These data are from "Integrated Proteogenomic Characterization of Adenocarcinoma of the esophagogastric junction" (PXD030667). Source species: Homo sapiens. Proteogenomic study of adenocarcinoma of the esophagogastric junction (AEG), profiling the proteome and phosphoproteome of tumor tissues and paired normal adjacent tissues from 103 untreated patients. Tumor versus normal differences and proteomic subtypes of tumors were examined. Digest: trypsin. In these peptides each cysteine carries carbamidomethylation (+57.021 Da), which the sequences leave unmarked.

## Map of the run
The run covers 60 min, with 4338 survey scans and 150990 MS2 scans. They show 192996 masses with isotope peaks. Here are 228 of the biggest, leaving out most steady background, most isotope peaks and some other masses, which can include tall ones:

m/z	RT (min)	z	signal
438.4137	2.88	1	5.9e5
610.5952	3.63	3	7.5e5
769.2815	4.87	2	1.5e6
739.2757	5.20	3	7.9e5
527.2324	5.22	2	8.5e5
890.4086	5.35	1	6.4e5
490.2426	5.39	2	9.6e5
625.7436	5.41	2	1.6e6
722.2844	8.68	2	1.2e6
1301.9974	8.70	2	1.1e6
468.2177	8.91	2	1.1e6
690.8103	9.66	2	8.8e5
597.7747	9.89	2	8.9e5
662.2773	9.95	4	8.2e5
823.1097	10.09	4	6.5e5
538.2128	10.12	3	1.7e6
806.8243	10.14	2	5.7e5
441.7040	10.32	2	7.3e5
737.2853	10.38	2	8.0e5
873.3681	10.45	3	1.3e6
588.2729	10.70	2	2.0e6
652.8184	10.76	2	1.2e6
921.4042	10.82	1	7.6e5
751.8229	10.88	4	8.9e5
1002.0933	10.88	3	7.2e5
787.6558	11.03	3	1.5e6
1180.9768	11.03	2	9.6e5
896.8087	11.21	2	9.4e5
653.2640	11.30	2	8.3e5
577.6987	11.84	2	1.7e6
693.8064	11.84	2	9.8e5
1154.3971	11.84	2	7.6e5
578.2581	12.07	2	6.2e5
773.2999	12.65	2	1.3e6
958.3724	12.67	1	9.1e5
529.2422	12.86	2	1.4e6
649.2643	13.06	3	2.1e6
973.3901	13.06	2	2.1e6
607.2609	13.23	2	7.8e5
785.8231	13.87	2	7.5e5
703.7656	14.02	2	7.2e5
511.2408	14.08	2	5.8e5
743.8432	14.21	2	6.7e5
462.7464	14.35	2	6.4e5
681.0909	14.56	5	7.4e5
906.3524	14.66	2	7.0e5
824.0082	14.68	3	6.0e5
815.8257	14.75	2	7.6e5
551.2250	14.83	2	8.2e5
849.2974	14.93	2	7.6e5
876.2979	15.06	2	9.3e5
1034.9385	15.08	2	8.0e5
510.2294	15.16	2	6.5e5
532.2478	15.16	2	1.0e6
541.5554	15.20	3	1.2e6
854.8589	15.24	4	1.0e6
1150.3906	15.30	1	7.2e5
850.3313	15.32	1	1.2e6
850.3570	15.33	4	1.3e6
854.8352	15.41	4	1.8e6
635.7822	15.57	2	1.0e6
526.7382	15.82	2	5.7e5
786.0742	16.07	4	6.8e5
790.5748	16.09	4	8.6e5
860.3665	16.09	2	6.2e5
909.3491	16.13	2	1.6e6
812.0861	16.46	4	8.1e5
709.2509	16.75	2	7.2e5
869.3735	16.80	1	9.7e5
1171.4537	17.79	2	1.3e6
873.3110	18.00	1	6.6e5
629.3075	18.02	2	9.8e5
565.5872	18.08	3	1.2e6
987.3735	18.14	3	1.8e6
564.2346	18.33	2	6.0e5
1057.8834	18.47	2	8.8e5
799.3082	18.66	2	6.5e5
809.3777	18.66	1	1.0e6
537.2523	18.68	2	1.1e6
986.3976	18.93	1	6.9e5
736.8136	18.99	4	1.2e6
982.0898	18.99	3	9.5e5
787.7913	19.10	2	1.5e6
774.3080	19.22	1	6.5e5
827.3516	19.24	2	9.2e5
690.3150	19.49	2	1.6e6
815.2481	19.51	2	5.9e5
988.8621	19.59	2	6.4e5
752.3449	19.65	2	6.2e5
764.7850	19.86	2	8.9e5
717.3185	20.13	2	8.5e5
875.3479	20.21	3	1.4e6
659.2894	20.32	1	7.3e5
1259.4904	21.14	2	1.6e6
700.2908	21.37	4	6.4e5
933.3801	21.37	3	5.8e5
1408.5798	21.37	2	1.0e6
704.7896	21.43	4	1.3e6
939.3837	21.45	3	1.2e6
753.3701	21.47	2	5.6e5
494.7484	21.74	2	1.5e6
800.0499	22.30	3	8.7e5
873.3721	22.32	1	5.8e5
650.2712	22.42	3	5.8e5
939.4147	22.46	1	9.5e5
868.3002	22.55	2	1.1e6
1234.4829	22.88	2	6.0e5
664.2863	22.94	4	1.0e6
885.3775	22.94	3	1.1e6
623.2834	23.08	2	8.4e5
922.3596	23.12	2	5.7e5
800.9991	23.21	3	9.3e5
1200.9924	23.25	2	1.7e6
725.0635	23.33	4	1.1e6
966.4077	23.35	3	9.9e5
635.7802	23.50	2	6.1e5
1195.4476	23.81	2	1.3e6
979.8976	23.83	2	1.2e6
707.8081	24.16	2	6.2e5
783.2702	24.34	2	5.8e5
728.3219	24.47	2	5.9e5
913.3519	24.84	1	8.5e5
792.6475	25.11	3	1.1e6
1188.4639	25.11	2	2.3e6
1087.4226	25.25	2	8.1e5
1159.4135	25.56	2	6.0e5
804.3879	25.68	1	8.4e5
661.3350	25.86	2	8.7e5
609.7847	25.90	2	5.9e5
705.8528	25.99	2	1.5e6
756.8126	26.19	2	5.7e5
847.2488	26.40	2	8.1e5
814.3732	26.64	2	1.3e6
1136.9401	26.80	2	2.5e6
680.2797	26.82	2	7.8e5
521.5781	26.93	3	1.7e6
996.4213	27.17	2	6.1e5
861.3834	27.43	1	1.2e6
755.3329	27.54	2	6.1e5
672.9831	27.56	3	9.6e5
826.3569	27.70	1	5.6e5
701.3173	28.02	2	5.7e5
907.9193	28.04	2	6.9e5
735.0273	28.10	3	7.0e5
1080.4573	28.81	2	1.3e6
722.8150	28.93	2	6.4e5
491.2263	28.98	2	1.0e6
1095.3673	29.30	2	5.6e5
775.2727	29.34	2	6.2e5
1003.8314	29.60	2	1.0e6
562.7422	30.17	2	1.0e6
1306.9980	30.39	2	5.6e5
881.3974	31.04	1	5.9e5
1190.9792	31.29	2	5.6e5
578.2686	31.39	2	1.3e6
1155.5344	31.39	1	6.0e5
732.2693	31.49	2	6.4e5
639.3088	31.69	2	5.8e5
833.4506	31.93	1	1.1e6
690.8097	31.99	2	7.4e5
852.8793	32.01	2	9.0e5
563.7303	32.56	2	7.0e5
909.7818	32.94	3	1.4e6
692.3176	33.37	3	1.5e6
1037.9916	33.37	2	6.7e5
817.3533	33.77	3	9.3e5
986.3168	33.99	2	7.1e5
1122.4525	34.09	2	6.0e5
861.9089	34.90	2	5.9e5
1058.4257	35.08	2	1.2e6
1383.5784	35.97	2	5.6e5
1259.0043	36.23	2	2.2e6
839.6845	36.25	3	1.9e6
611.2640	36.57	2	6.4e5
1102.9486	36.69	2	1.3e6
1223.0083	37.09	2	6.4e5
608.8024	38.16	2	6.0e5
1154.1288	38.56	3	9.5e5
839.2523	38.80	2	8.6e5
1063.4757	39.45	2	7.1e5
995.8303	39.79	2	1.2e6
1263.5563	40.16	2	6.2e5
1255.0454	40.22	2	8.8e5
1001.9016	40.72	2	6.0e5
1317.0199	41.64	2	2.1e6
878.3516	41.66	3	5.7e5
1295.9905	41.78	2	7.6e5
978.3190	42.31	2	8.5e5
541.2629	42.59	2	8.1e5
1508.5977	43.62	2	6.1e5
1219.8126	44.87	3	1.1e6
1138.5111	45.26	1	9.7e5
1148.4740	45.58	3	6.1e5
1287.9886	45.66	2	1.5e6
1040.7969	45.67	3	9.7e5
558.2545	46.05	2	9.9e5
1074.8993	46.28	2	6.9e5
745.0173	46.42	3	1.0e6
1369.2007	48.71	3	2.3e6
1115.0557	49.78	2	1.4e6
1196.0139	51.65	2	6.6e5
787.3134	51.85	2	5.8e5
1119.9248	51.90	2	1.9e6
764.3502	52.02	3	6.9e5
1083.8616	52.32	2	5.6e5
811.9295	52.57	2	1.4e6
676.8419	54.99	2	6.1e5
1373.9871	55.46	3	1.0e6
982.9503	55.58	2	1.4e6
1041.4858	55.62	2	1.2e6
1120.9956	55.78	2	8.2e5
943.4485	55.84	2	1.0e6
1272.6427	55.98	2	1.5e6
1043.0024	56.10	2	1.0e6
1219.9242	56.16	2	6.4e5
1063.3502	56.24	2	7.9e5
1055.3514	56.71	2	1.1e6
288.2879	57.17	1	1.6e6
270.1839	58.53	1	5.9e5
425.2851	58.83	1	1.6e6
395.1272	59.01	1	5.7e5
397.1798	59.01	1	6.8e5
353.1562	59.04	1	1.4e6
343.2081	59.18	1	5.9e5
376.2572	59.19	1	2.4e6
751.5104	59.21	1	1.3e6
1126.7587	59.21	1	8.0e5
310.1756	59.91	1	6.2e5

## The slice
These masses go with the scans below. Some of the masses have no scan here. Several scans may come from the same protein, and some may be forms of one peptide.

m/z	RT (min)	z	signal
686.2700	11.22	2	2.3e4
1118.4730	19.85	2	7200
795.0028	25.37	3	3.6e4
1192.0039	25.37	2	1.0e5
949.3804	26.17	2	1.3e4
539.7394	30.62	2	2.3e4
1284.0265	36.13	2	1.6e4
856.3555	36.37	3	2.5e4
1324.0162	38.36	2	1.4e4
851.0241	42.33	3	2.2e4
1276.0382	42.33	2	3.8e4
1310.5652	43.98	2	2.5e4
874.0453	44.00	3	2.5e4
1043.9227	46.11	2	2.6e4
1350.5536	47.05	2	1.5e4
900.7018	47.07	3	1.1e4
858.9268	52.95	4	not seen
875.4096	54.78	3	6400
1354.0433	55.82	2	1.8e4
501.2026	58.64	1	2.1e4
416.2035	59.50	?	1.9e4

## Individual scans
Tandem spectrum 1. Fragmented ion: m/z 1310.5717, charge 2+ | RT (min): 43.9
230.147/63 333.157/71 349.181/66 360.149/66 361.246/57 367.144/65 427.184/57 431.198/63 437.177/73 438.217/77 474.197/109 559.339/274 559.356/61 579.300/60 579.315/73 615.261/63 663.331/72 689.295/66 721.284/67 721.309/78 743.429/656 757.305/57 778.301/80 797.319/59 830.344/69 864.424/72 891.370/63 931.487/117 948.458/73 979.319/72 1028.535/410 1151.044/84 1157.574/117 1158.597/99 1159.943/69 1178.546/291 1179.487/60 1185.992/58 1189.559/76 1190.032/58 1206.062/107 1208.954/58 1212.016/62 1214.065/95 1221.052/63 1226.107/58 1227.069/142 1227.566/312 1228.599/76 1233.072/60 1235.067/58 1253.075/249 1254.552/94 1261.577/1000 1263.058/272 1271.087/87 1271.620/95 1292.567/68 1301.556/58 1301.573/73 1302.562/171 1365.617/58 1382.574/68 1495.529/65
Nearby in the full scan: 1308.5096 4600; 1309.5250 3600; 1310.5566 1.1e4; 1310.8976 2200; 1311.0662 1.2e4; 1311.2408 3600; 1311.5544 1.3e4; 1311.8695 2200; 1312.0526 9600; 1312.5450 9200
First choice: S(ph)PGSGSQSSGWHEVEPGMPSPTTLK [0.90]
Peak assignments:
- y3 +TLK, 361.246
- y5 +PT, 559.339
- y7 +PS, 743.429
- y9 +GM, 931.487
- y10 +P, 1028.535
- y11 +E, 1157.574
- y23++, 1178.546
- y24++ +P, 1227.069
- b9-H3PO4, 757.305
- p-H3PO4++, 1261.577
- p-H2O++, 1301.573
- internal-SGSQ, 360.149
- y24++ isotope, 1227.566

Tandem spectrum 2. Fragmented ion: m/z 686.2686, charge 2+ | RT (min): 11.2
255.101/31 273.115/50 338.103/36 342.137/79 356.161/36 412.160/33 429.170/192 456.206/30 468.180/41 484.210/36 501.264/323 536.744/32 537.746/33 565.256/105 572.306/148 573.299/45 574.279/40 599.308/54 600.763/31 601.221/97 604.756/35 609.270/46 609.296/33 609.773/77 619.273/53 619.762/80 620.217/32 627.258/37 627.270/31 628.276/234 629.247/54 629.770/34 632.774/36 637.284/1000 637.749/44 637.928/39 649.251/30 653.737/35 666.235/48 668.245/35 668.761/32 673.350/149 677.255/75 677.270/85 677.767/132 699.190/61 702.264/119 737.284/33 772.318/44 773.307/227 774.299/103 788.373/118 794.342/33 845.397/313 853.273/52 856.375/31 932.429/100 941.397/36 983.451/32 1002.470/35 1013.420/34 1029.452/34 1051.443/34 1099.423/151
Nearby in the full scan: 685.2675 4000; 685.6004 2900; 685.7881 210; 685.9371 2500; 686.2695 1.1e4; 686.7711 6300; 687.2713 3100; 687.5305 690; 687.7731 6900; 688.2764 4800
First choice: GSGAS(ph)SGDTAPAADK [0.98]
Peak assignments:
- y5, 501.264
- y6 +A, 572.306
- y7 +T, 673.350
- y8 +D, 788.373
- y9 +G, 845.397
- y10 +S, 932.429
- y11 +S(ph), 1099.423
- b4, 273.115
- b8, 699.190
- y12-H3PO4++, 536.744
- y13-H3PO4++, 565.256
- y14-NH3++, 649.251
- b5-H3PO4, 342.137
- b6-H3PO4, 429.170
- b8-H3PO4, 601.221
- b9-H3PO4, 702.264
- b10-H3PO4, 773.307
- b10-H2O, 853.273
- b12-H3PO4, 941.397
- p-H3PO4++, 637.284
- p-H2O++, 677.270
- p-NH3++, 677.767

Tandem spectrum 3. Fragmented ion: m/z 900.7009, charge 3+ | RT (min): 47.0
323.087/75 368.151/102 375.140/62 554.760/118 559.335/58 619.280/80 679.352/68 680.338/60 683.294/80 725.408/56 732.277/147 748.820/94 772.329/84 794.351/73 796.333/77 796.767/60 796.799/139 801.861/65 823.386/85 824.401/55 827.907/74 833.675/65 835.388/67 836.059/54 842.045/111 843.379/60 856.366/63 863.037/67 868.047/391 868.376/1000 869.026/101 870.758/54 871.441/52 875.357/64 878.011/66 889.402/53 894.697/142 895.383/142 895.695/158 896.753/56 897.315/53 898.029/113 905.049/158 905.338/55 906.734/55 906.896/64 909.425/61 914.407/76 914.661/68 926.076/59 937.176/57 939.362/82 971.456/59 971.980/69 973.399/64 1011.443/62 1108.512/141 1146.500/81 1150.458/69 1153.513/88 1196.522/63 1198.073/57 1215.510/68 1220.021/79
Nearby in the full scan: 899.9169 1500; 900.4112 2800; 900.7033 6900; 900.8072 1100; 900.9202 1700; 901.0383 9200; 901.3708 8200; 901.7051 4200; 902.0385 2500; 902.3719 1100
Compared with scan 1, the neutral mass is about 79.95 Da heavier. The peaks in common include scan 1's y5. Shifted by that mass: that scan's y7 to 823.386, y9 to 1011.443, y10 to 1108.512.
First choice: S(ph)PGSGSQSSGWHEVEPGMPS(ph)PTTLK [0.75]; or SPGS(ph)GSQSSGWHEVEPGMPS(ph)PTTLK [0.05]
These differ only in where the modification sits.
Peak assignments, assuming the first:
- y5, 559.335
- y7 +PS(ph), 823.386
- y9 +GM, 1011.443
- y10 +P, 1108.512
- y10++, 554.760
- y11++ +E, 619.280
- y14++ +HEV, 801.861
- y21++, 1146.500
- b14++, 732.277
- b15++ +E, 796.799
- b18++ +PGM, 939.362
- y7-H3PO4, 725.408
- y16-H2O++, 914.407
- b5-H3PO4, 368.151
- b14-H3PO4++, 683.294
- b16-H3PO4++, 796.333
- p-H3PO4+++, 868.047
- p-H2O+++, 894.697
- p-H3PO4+++ isotope, 868.376

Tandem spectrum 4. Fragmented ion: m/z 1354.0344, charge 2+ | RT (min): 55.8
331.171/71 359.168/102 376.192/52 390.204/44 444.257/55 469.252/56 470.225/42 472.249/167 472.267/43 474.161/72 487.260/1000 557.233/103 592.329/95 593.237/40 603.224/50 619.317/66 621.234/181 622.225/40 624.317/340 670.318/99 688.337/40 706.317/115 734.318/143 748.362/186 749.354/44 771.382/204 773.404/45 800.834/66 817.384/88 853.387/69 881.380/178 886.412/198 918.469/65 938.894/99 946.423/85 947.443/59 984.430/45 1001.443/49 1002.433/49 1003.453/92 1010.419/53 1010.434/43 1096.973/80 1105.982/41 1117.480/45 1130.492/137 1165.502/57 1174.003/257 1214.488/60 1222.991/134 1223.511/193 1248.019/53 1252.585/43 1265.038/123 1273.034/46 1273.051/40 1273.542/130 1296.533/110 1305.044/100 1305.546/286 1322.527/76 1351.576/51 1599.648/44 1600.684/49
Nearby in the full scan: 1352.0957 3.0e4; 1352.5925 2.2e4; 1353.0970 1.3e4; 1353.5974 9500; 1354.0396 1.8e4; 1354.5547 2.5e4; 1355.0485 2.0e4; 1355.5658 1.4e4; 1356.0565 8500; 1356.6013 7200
First choice: DM(ox)PGGFLFEGLS(ph)DDEDDFHPNTR [0.99]
Peak assignments:
- y3 +NTR, 390.204
- y4 +P, 487.260
- y5 +H, 624.317
- y6 +F, 771.382
- y7 +D, 886.412
- y8 +D, 1001.443
- y9 +E, 1130.492
- y21++, 1222.991
- y22++ +M(ox), 1296.533
- b5, 474.161
- b6 +F, 621.234
- b7 +L, 734.318
- b8 +F, 881.380
- b9 +E, 1010.434
- y4-H2O, 469.252
- y8-NH3, 984.430
- y14-H3PO4, 1599.648
- y19-H3PO4++, 1096.973
- y21-H3PO4++, 1174.003
- y21-NH3++, 1214.488
- b6-CH4SO, 557.233
- b6-H2O, 603.224
- b7-CH4SO, 670.318
- b8-CH4SO, 817.384
- b9-CH4SO, 946.423
- b10-CH4SO, 1003.453
- a6, 593.237
- a7, 706.317
- a8, 853.387
- p-H3PO4++, 1305.044
- internal-PGGF, 359.168
- internal-PGGFLF, 619.317
- p-H3PO4++ isotope, 1305.546

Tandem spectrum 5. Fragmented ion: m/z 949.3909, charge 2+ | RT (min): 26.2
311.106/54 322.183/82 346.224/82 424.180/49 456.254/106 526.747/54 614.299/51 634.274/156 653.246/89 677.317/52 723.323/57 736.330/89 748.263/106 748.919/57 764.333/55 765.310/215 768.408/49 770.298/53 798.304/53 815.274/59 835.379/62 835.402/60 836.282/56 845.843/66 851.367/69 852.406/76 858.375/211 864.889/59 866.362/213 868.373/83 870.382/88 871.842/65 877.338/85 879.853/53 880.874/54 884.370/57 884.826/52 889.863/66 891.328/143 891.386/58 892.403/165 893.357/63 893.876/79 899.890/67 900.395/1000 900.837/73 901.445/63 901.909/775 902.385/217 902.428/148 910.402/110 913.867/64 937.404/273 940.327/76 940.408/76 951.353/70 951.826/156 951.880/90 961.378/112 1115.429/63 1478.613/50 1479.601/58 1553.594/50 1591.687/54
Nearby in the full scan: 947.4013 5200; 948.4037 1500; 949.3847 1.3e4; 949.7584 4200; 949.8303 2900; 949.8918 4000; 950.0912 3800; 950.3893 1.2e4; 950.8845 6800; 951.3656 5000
First choice: AHLGSS(ph)DNVATMSNEER [0.55]; or AHLGS(ph)SDNVATMSNEER [0.45]
These differ only in where the modification sits.
Peak assignments, assuming the first:
- y5, 634.274
- y6 +M, 765.310
- y7 +T, 866.362
- y8 +A, 937.404
- y16++, 913.867
- b3 +AHL, 322.183
- b7, 748.263
- b9 +NV, 961.378
- y14-H3PO4, 1478.613
- y15-H3PO4, 1591.687
- y16-H3PO4++, 864.889
- b8-H3PO4, 764.333
- b11-H2O, 1115.429
- p-H3PO4++, 900.395

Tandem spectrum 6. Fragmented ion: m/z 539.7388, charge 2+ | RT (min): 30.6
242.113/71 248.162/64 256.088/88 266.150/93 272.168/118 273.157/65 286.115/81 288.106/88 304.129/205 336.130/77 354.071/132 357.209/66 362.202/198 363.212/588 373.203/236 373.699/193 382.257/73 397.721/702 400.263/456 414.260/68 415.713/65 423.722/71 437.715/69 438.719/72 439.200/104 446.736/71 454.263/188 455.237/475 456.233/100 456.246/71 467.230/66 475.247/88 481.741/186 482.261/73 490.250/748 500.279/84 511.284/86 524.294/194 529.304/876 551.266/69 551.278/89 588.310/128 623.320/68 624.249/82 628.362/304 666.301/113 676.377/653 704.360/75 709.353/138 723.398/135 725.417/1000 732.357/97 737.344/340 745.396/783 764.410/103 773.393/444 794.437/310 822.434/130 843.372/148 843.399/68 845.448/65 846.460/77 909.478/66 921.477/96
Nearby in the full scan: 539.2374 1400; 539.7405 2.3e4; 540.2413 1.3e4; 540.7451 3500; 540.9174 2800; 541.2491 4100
First choice: no peptide assigned

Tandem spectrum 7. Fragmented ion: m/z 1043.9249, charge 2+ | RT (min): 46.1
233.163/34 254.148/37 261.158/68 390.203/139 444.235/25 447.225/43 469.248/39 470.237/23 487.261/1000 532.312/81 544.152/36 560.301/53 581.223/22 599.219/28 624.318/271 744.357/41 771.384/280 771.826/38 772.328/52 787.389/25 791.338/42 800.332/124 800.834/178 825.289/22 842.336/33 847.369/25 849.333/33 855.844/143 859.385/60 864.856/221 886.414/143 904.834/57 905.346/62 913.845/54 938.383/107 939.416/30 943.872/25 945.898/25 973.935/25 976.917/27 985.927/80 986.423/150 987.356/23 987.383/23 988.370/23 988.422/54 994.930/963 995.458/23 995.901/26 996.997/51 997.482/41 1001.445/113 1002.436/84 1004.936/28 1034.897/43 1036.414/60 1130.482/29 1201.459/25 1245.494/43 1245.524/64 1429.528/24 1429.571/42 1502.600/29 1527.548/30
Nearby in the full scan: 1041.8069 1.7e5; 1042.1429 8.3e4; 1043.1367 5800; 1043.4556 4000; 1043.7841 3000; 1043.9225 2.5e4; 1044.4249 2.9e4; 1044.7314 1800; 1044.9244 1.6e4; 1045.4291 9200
Relative to scan 4, this peptide measures about 620.22 Da lighter. Shared peaks include that scan's y4, y5, y6, y7, y8 and y9. Shifted by that mass: that scan's b8 to 261.158 (b2 here).
First choice: LFEGLS(ph)DDEDDFHPNTR [0.99]
Peak assignments:
- y4, 487.261
- y5 +H, 624.318
- y6 +F, 771.384
- y7 +D, 886.414
- y8 +D, 1001.445
- y9 +E, 1130.482
- y10 +D, 1245.524
- y12 +S(ph)D, 1527.548
- y15++ +EGL, 913.845
- y16++ +F, 987.383
- b2 +LF, 261.158
- b3 +E, 390.203
- b4 +G, 447.225
- b5 +L, 560.301
- b7 +S(ph)D, 842.336
- b14++, 849.333
- y4-H2O, 469.248
- y4-NH3, 470.237
- y12-H3PO4, 1429.571
- y13-H3PO4++, 771.826
- y15-H3PO4++, 864.856
- y15-H2O++, 904.834
- y15-NH3++, 905.346
- y16-H3PO4++, 938.383
- b7-H3PO4, 744.357
- b8-H3PO4, 859.385
- b9-H3PO4, 988.422
- b13-H3PO4, 1502.600
- b14-H3PO4++, 800.332
- a2, 233.163
- a5, 532.312
- p-H3PO4++, 994.930
- y13-H3PO4++ isotope, 772.328
- b14-H3PO4++ isotope, 800.834

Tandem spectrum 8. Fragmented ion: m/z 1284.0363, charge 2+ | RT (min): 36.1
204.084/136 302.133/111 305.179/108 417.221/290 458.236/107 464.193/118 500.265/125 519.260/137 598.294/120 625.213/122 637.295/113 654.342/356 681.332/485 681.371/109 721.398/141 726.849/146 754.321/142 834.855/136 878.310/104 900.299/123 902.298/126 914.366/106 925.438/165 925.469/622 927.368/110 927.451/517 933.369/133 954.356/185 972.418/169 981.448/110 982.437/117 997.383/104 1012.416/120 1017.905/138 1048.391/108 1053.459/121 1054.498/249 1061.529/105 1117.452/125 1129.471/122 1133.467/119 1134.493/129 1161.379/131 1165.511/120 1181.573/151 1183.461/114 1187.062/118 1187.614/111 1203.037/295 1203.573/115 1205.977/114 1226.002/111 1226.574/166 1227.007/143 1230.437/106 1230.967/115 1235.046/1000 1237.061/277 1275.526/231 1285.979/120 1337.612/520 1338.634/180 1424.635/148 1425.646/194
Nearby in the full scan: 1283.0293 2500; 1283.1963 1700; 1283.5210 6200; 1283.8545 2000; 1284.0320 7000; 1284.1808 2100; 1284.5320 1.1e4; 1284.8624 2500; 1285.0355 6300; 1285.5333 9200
First choice: LKS(ph)VEDEM(ox)DSPGEEPFYTGQGR [0.90]
Peak assignments:
- y4, 417.221
- y6 +YT, 681.332
- y9 +EPF, 1054.498
- y12 +PGE, 1337.612
- y13 +S, 1424.635
- b5, 637.295
- y5-H2O, 500.265
- y10-H2O, 1165.511
- y15-H2O++, 834.855
- b6-H3PO4, 654.342
- p-H3PO4++, 1235.046
- p-NH3++, 1275.526
- y13 isotope, 1425.646

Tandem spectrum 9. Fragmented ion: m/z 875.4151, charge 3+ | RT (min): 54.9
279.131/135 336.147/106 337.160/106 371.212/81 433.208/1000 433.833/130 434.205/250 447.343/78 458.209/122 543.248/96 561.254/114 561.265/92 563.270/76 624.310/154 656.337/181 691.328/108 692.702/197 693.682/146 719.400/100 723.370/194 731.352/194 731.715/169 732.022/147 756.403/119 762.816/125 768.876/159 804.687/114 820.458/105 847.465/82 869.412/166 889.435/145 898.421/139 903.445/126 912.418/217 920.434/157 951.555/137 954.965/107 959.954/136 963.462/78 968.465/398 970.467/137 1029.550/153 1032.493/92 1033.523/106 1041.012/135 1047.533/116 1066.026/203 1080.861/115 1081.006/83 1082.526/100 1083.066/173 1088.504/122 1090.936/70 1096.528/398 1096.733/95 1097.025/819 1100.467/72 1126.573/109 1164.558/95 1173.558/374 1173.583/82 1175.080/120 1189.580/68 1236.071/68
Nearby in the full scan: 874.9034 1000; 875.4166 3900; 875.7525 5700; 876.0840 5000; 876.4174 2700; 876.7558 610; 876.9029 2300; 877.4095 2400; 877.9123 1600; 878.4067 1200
First choice: ASPHATPSTLHFPTS(ph)PIIQQPGPY [0.70]; or AS(ph)PHATPSTLHFPTSPIIQQPGPY [0.05]; or ASPHAT(ph)PSTLHFPTSPIIQQPGPY [0.05]
These differ only in where the modification sits.
Peak assignments, assuming the first:
- y2 +PY, 279.131
- y4 +PG, 433.208
- y5 +Q, 561.265
- y19++, 1081.006
- b12++, 624.310
- b14++ +PT, 723.370
- b18++, 968.465
- b19++ +Q, 1032.493
- b20++ +Q, 1096.528
- b22++ +PG, 1173.558
- b8-H2O, 731.352
- b11-H2O, 1082.526
- b20-H3PO4++, 1047.533
- b22-H2O++, 1164.558
- p-H2O+++, 869.412
- b20++ isotope, 1097.025

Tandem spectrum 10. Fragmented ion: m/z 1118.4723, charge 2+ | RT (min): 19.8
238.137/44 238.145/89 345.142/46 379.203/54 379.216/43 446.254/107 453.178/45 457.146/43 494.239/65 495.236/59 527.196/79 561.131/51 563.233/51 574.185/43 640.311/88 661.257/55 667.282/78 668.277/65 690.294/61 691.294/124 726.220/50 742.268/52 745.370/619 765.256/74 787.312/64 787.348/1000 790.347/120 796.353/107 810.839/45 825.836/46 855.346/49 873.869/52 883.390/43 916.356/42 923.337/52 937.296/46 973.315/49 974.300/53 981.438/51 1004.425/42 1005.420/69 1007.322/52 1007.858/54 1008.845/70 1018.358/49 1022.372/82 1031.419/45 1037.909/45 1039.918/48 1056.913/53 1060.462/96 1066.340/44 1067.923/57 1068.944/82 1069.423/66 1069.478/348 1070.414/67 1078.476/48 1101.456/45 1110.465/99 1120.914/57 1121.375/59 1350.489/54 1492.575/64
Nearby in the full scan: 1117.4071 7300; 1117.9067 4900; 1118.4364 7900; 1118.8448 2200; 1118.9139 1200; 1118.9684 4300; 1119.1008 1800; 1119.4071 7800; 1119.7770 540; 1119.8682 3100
First choice: VHAADSSQSES(ph)PSQPSDADIK [0.40]; or VHAADSSQSESPS(ph)QPSDADIK [0.10]
These differ only in where the modification sits.
Peak assignments, assuming the first:
- y4, 446.254
- y7 +PSD, 745.370
- y20++, 1068.944
- b4, 379.203
- b5 +D, 494.239
- b8 +SSQ, 796.353
- b9 +S, 883.390
- y12-H2O++, 668.277
- p-H3PO4++, 1069.478
- internal-QSE, 345.142

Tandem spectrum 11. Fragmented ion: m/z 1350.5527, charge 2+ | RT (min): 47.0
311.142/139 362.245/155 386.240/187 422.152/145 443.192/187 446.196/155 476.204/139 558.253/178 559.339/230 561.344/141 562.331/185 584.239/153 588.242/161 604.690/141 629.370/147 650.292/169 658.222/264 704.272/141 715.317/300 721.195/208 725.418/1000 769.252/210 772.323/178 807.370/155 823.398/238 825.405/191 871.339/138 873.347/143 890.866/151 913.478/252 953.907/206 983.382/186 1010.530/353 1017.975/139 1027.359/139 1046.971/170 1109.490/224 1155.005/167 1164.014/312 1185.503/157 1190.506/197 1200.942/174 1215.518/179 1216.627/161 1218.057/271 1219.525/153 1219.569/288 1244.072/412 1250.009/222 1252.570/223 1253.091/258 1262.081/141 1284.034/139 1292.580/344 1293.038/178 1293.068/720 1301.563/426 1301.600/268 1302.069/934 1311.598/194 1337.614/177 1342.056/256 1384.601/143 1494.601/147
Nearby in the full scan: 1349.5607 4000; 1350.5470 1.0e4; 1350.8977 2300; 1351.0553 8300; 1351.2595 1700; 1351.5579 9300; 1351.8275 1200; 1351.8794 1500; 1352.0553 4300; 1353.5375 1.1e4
First choice: S(ph)PGSGSQSSGWHEVEPGMPS(ph)PTTLK [0.55]
Peak assignments:
- y5, 559.339
- y7 +PS(ph), 823.398
- y7-H3PO4, 725.418
- y9-H3PO4, 913.478
- y10-H3PO4, 1010.530
- y11-H2O, 1219.525
- y20-NH3++, 1109.490
- y24-H3PO4++, 1218.057
- b15-H3PO4, 1494.601
- p-H3PO4++, 1301.563
- p-NH3++, 1342.056
- p-H3PO4++ isotope, 1302.069

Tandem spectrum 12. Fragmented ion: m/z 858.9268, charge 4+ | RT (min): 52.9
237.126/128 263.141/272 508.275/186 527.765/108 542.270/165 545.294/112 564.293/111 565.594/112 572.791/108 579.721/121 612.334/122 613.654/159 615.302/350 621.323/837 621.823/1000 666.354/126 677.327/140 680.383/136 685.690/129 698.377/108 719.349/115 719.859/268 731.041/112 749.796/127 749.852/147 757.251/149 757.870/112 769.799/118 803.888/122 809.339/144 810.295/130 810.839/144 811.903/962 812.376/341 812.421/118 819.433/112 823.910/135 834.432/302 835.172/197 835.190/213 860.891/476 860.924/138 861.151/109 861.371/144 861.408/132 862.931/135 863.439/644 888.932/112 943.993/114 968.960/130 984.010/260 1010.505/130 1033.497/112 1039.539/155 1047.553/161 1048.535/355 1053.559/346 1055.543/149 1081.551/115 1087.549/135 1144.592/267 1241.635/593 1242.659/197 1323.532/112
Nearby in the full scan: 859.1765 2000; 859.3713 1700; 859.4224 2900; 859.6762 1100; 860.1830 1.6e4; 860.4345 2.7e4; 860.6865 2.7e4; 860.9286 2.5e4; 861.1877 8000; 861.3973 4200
First choice: AS(ph)PHATPSTLHFPTSPIIQQPGPYFSHPAIR [0.30]; or ASPHAT(ph)PSTLHFPTSPIIQQPGPYFSHPAIR [0.25]
These differ only in where the modification sits.
Peak assignments, assuming the first:
- y6, 680.383
- y9 +PYF, 1087.549
- y10 +G, 1144.592
- y10++, 572.791
- y11 +P, 1241.635
- y11++, 621.323
- y19++, 1053.559
- y10-NH3++, 564.293
- b12-H3PO4++, 615.302
- b15-H3PO4++, 757.870
- b17-H3PO4++, 862.931
- b20-H3PO4++, 1047.553
- p-H3PO4++++, 834.432
- y11++ isotope, 621.823

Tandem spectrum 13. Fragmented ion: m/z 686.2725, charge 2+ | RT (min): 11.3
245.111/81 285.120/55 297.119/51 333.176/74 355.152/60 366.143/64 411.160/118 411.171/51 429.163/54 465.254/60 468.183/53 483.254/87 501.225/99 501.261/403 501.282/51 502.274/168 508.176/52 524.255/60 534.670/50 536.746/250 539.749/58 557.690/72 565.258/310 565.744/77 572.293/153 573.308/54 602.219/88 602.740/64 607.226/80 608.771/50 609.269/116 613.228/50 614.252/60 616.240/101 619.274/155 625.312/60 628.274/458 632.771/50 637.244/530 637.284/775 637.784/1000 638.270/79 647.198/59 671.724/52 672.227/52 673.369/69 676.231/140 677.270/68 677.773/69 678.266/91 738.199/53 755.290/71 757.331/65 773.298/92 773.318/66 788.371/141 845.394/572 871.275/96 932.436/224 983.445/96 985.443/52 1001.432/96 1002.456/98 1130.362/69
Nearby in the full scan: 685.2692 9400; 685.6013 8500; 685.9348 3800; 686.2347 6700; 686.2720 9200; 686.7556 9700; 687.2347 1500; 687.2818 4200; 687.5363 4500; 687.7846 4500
Same precursor as scan 2 and at about the same time. The peaks in common include scan 2's y5, y6, y8, y9 and y10.
First choice: GSGAS(ph)SGDTAPAADK [0.98]
Peak assignments:
- y3 +ADK, 333.176
- y5 +PA, 501.261
- y6 +A, 572.293
- y8 +DT, 788.371
- y9 +G, 845.394
- y10 +S, 932.436
- y13++ +GAS(ph), 614.252
- b10, 871.275
- y2-NH3, 245.111
- y5-H2O, 483.254
- y11-H3PO4, 1001.432
- y11-H3PO4++, 501.225
- y12-H3PO4++, 536.746
- y13-H3PO4++, 565.258
- y14-H3PO4++, 608.771
- b6-H3PO4, 429.163
- b10-H3PO4, 773.298
- p-H3PO4++, 637.284
- p-H2O++, 677.270
- p-NH3++, 677.773
- p-H3PO4++ isotope, 637.784

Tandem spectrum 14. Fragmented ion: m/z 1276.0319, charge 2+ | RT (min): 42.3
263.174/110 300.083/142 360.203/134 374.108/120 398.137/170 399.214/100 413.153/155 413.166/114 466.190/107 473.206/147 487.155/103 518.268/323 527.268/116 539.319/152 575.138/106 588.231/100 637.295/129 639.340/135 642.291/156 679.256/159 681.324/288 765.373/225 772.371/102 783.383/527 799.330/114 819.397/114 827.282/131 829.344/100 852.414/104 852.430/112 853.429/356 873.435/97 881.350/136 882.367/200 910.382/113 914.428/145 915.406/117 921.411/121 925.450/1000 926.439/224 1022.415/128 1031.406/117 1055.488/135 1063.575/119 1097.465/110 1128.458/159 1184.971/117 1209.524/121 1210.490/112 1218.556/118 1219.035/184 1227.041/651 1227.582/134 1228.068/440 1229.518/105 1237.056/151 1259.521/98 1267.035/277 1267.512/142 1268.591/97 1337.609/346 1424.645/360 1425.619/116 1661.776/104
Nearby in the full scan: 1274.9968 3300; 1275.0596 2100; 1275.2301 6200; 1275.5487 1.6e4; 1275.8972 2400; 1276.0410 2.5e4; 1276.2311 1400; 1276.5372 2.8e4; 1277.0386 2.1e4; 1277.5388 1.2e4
Against scan 8, this peptide measures about 16.01 Da lighter. The peaks in common include that scan's b5, y6, y12 and y13.
First choice: LKS(ph)VEDEMDSPGEEPFYTGQGR [0.90]
Peak assignments:
- y3 +QGR, 360.203
- y5 +TG, 518.268
- y6 +Y, 681.324
- y8 +PF, 925.450
- y12, 1337.609
- y13 +S, 1424.645
- y18++, 1022.415
- b5, 637.295
- y21-H2O++, 1210.490
- b5-H3PO4, 539.319
- b7-H3PO4, 783.383
- b8-H3PO4, 914.428
- p-H3PO4++, 1227.041
- p-H2O++, 1267.035
- p-NH3++, 1267.512
- internal-PGEE, 413.166

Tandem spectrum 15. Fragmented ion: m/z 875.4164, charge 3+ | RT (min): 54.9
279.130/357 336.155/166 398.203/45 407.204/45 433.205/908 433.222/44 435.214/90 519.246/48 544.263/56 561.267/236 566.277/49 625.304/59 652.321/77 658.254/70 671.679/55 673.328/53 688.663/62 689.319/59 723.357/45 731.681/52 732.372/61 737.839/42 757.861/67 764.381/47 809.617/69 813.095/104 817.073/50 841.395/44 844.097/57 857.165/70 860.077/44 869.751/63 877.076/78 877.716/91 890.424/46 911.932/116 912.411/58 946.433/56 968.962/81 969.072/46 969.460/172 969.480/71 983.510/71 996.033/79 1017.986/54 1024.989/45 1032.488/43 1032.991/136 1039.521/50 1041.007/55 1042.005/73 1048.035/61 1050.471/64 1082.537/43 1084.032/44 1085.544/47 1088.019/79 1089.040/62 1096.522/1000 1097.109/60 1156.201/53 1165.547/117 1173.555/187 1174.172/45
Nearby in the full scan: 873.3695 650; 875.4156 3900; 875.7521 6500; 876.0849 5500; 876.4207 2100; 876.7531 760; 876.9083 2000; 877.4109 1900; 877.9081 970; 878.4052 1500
First choice: ASPHATPSTLHFPTS(ph)PIIQQPGPY [0.45]; or AS(ph)PHATPSTLHFPTSPIIQQPGPY [0.20]; or ASPHAT(ph)PSTLHFPTSPIIQQPGPY [0.15]
These differ only in where the modification sits.
Peak assignments, assuming the first:
- y2 +PY, 279.130
- y3 +G, 336.155
- y4 +P, 433.205
- y5 +Q, 561.267
- y6 +Q, 689.319
- b14++, 723.357
- b17++ +S(ph)PI, 911.932
- b19++ +IQ, 1032.488
- b20++ +Q, 1096.522
- b22++ +PG, 1173.555
- b11-H2O, 1082.537
- b15-H3PO4++, 757.861
- b19-H3PO4++, 983.510
- b20-NH3++, 1088.019
- p-NH3+++, 869.751
- internal-PHAT, 407.204

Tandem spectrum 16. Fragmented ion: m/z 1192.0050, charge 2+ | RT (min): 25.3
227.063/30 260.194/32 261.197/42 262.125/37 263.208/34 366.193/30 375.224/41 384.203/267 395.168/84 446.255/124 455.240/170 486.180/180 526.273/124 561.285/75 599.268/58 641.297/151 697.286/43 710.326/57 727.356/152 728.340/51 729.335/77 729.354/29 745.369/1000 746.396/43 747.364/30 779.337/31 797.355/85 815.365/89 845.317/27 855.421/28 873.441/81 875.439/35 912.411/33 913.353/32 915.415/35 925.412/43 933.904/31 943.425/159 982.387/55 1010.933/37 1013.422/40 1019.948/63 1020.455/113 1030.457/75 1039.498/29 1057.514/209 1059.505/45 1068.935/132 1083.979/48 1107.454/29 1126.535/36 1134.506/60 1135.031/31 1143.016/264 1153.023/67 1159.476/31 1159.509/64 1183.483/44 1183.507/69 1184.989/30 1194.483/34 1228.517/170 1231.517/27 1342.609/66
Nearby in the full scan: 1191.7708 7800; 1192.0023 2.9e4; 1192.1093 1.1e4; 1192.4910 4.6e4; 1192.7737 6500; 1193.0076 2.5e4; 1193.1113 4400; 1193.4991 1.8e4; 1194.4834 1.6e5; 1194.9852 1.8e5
First choice: FVHAADSSQSES(ph)PSQPSDADIK [0.99]
Peak assignments:
- y2 +IK, 260.194
- y3 +D, 375.224
- y4 +A, 446.255
- y5 +D, 561.285
- y7 +PS, 745.369
- y8 +Q, 873.441
- y10 +PS, 1057.514
- y20++, 1068.935
- b3 +FVH, 384.203
- b4 +A, 455.240
- b5 +A, 526.273
- b6 +D, 641.297
- b7 +S, 728.340
- b8 +S, 815.365
- b9 +Q, 943.425
- b10 +S, 1030.457
- b11 +E, 1159.509
- y7-H2O, 727.356
- y8-H2O, 855.421
- y10-H2O, 1039.498
- y11-H3PO4, 1126.535
- y13-H3PO4, 1342.609
- y20-H3PO4++, 1019.948
- b3-H2O, 366.193
- b7-H2O, 710.326
- b8-H2O, 797.355
- b9-H2O, 925.412
- b10-NH3, 1013.422
- b12-H3PO4, 1228.517
- p-H3PO4++, 1143.016
- p-NH3++, 1183.483
- internal-HAAD, 395.168
- internal-PSDAD, 486.180
- internal-PSDADI, 599.268
- y20-H3PO4++ isotope, 1020.455

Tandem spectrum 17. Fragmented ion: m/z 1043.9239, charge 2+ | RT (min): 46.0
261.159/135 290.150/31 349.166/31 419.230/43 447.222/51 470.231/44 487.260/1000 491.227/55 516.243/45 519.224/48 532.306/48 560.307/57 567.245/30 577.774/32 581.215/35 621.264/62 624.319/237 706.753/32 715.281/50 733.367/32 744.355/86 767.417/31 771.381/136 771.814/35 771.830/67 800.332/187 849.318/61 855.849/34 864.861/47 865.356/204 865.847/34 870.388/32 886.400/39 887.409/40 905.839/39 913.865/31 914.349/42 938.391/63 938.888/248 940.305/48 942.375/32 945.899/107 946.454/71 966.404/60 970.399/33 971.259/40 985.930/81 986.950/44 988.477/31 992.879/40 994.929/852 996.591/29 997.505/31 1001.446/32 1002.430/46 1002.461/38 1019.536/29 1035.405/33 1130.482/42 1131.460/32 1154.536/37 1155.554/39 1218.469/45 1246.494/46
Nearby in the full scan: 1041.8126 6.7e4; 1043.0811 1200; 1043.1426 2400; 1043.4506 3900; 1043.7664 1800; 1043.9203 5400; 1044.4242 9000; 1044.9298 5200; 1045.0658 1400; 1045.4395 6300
The same precursor as scan 7 and at about the same time. Recurring here: that scan's b4, b5, b14++, y4, y5, y6, y8 and y9.
First choice: LFEGLS(ph)DDEDDFHPNTR [0.99]
Peak assignments:
- y4, 487.260
- y5 +H, 624.319
- y6 +F, 771.381
- y8 +DD, 1001.446
- y9 +E, 1130.482
- b2 +LF, 261.159
- b4 +EG, 447.222
- b5 +L, 560.307
- b14++, 849.318
- y4-NH3, 470.231
- y12-H3PO4++, 715.281
- y13-H3PO4++, 771.830
- y15-H3PO4++, 864.861
- y16-H3PO4++, 938.391
- b7-H3PO4, 744.355
- b11-H3PO4, 1218.469
- b14-H3PO4++, 800.332
- a4, 419.230
- p-H3PO4++, 994.929
- p-NH3++, 1035.405

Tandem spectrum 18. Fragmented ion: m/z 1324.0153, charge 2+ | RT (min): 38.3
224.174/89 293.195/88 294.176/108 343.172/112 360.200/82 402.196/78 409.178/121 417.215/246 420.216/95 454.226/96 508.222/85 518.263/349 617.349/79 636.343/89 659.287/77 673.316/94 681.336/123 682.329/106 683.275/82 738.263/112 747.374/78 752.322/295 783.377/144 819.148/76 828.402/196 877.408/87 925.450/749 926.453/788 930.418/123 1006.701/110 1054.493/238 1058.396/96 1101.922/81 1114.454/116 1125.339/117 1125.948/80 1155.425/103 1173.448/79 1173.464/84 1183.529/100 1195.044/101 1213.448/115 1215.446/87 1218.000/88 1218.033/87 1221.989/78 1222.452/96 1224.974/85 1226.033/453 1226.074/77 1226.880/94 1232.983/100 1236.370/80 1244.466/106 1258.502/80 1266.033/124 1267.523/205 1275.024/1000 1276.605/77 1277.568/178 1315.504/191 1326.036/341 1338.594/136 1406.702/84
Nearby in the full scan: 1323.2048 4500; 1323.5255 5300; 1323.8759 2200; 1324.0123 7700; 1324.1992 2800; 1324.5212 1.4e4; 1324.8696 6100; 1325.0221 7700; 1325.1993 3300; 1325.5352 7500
Against scan 8, this peptide measures about 79.96 Da heavier. Recurring here: scan 8's y4, y6 and y9.
First choice: LKS(ph)VEDEM(ox)DS(ph)PGEEPFYTGQGR [0.99]
Peak assignments:
- y3 +QGR, 360.200
- y4 +G, 417.215
- y5 +T, 518.263
- y6 +Y, 681.336
- y7 +F, 828.402
- y8 +P, 925.450
- y9 +E, 1054.493
- y10 +E, 1183.529
- b3 +LKS(ph), 409.178
- b6 +VED, 752.322
- y3-NH3, 343.172
- b2-H2O, 224.174
- b7-H3PO4, 783.377
- b8-H3PO4, 930.418
- p-H3PO4++, 1275.024
- p-NH3++, 1315.504
- y8 isotope, 926.453

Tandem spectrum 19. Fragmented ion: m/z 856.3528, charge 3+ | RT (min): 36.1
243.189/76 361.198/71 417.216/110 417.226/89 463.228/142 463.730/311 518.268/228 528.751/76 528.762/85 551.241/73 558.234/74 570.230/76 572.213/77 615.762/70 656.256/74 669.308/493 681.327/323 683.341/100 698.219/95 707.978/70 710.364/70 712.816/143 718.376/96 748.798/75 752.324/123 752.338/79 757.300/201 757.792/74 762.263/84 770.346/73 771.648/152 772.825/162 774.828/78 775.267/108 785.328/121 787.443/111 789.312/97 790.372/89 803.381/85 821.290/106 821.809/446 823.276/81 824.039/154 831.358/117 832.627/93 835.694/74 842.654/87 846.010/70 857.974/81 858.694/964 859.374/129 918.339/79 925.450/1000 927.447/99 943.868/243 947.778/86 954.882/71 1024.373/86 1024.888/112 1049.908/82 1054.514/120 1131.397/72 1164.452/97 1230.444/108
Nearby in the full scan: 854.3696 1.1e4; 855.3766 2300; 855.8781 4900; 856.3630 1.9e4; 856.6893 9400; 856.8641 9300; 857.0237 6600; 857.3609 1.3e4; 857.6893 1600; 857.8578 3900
Same neutral mass as scan 8, in a different charge state and at about the same time. Shared peaks include scan 8's y4, y6 and y9.
First choice: LKS(ph)VEDEM(ox)DSPGEEPFYTGQGR [0.85]
Peak assignments:
- y4, 417.216
- y5 +T, 518.268
- y6 +Y, 681.327
- y8 +PF, 925.450
- y8++, 463.228
- y9 +E, 1054.514
- y12++ +PGE, 669.308
- y13++ +S, 712.816
- y14++ +D, 770.346
- b6, 752.324
- b9++ +EM(ox)D, 572.213
- b10 +S, 1230.444
- b13++ +PGE, 757.300
- b14++ +E, 821.809
- b16++ +PF, 943.868
- b14-H3PO4++, 772.825

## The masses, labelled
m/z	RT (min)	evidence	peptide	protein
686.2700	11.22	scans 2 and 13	GSGAS(ph)SGDTAPAADK	ALG9
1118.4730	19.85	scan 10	VHAADSSQSES(ph)PSQPSDADIK (only a guess)	NFIA, if the peptide is right
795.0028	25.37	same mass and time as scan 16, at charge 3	FVHAADSSQSES(ph)PSQPSDADIK	NFIA
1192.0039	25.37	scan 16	FVHAADSSQSES(ph)PSQPSDADIK	NFIA
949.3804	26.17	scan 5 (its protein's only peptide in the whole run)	AHLGSS(ph)DNVATMSNEER (site uncertain)	FAM169A (rests on one peptide)
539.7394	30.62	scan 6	unlabelled	-
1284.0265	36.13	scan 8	LKS(ph)VEDEM(ox)DSPGEEPFYTGQGR	NFIA
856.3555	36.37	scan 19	LKS(ph)VEDEM(ox)DSPGEEPFYTGQGR	NFIA
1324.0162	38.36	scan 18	LKS(ph)VEDEM(ox)DS(ph)PGEEPFYTGQGR	NFIA
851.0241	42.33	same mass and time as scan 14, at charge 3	LKS(ph)VEDEMDSPGEEPFYTGQGR	NFIA
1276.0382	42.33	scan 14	LKS(ph)VEDEMDSPGEEPFYTGQGR	NFIA
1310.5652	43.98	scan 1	S(ph)PGSGSQSSGWHEVEPGMPSPTTLK	NFIA
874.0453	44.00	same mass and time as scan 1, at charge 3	S(ph)PGSGSQSSGWHEVEPGMPSPTTLK	NFIA
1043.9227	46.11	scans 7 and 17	LFEGLS(ph)DDEDDFHPNTR	UBL7
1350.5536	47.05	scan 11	S(ph)PGSGSQSSGWHEVEPGMPS(ph)PTTLK (uncertain)	NFIA, if the peptide is right
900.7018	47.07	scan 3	S(ph)PGSGSQSSGWHEVEPGMPS(ph)PTTLK (uncertain)	NFIA, if the peptide is right
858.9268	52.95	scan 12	AS(ph)PHATPSTLHFPTSPIIQQPGPYFSHPAIR (only a guess)	NFIA, if the peptide is right
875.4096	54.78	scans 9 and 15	ASPHATPSTLHFPTS(ph)PIIQQPGPY (site uncertain)	NFIA
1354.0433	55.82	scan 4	DM(ox)PGGFLFEGLS(ph)DDEDDFHPNTR	UBL7
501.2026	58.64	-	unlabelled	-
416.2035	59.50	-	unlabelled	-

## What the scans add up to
- Scans 1, 8, 9, 14, 15, 16, 18 and 19: 4 peptides of Nuclear factor 1 A-type (NFIA, Q12857). These scans cover residues 182-203, 278-324 and 359-382 of its 509 residues. Scans 3, 10, 11 and 12 may belong here too.
- Scans 4, 7 and 17: 2 peptides of Ubiquitin-like protein 7 (UBL7, Q96S82). These scans cover residues 219-241 of its 380 residues.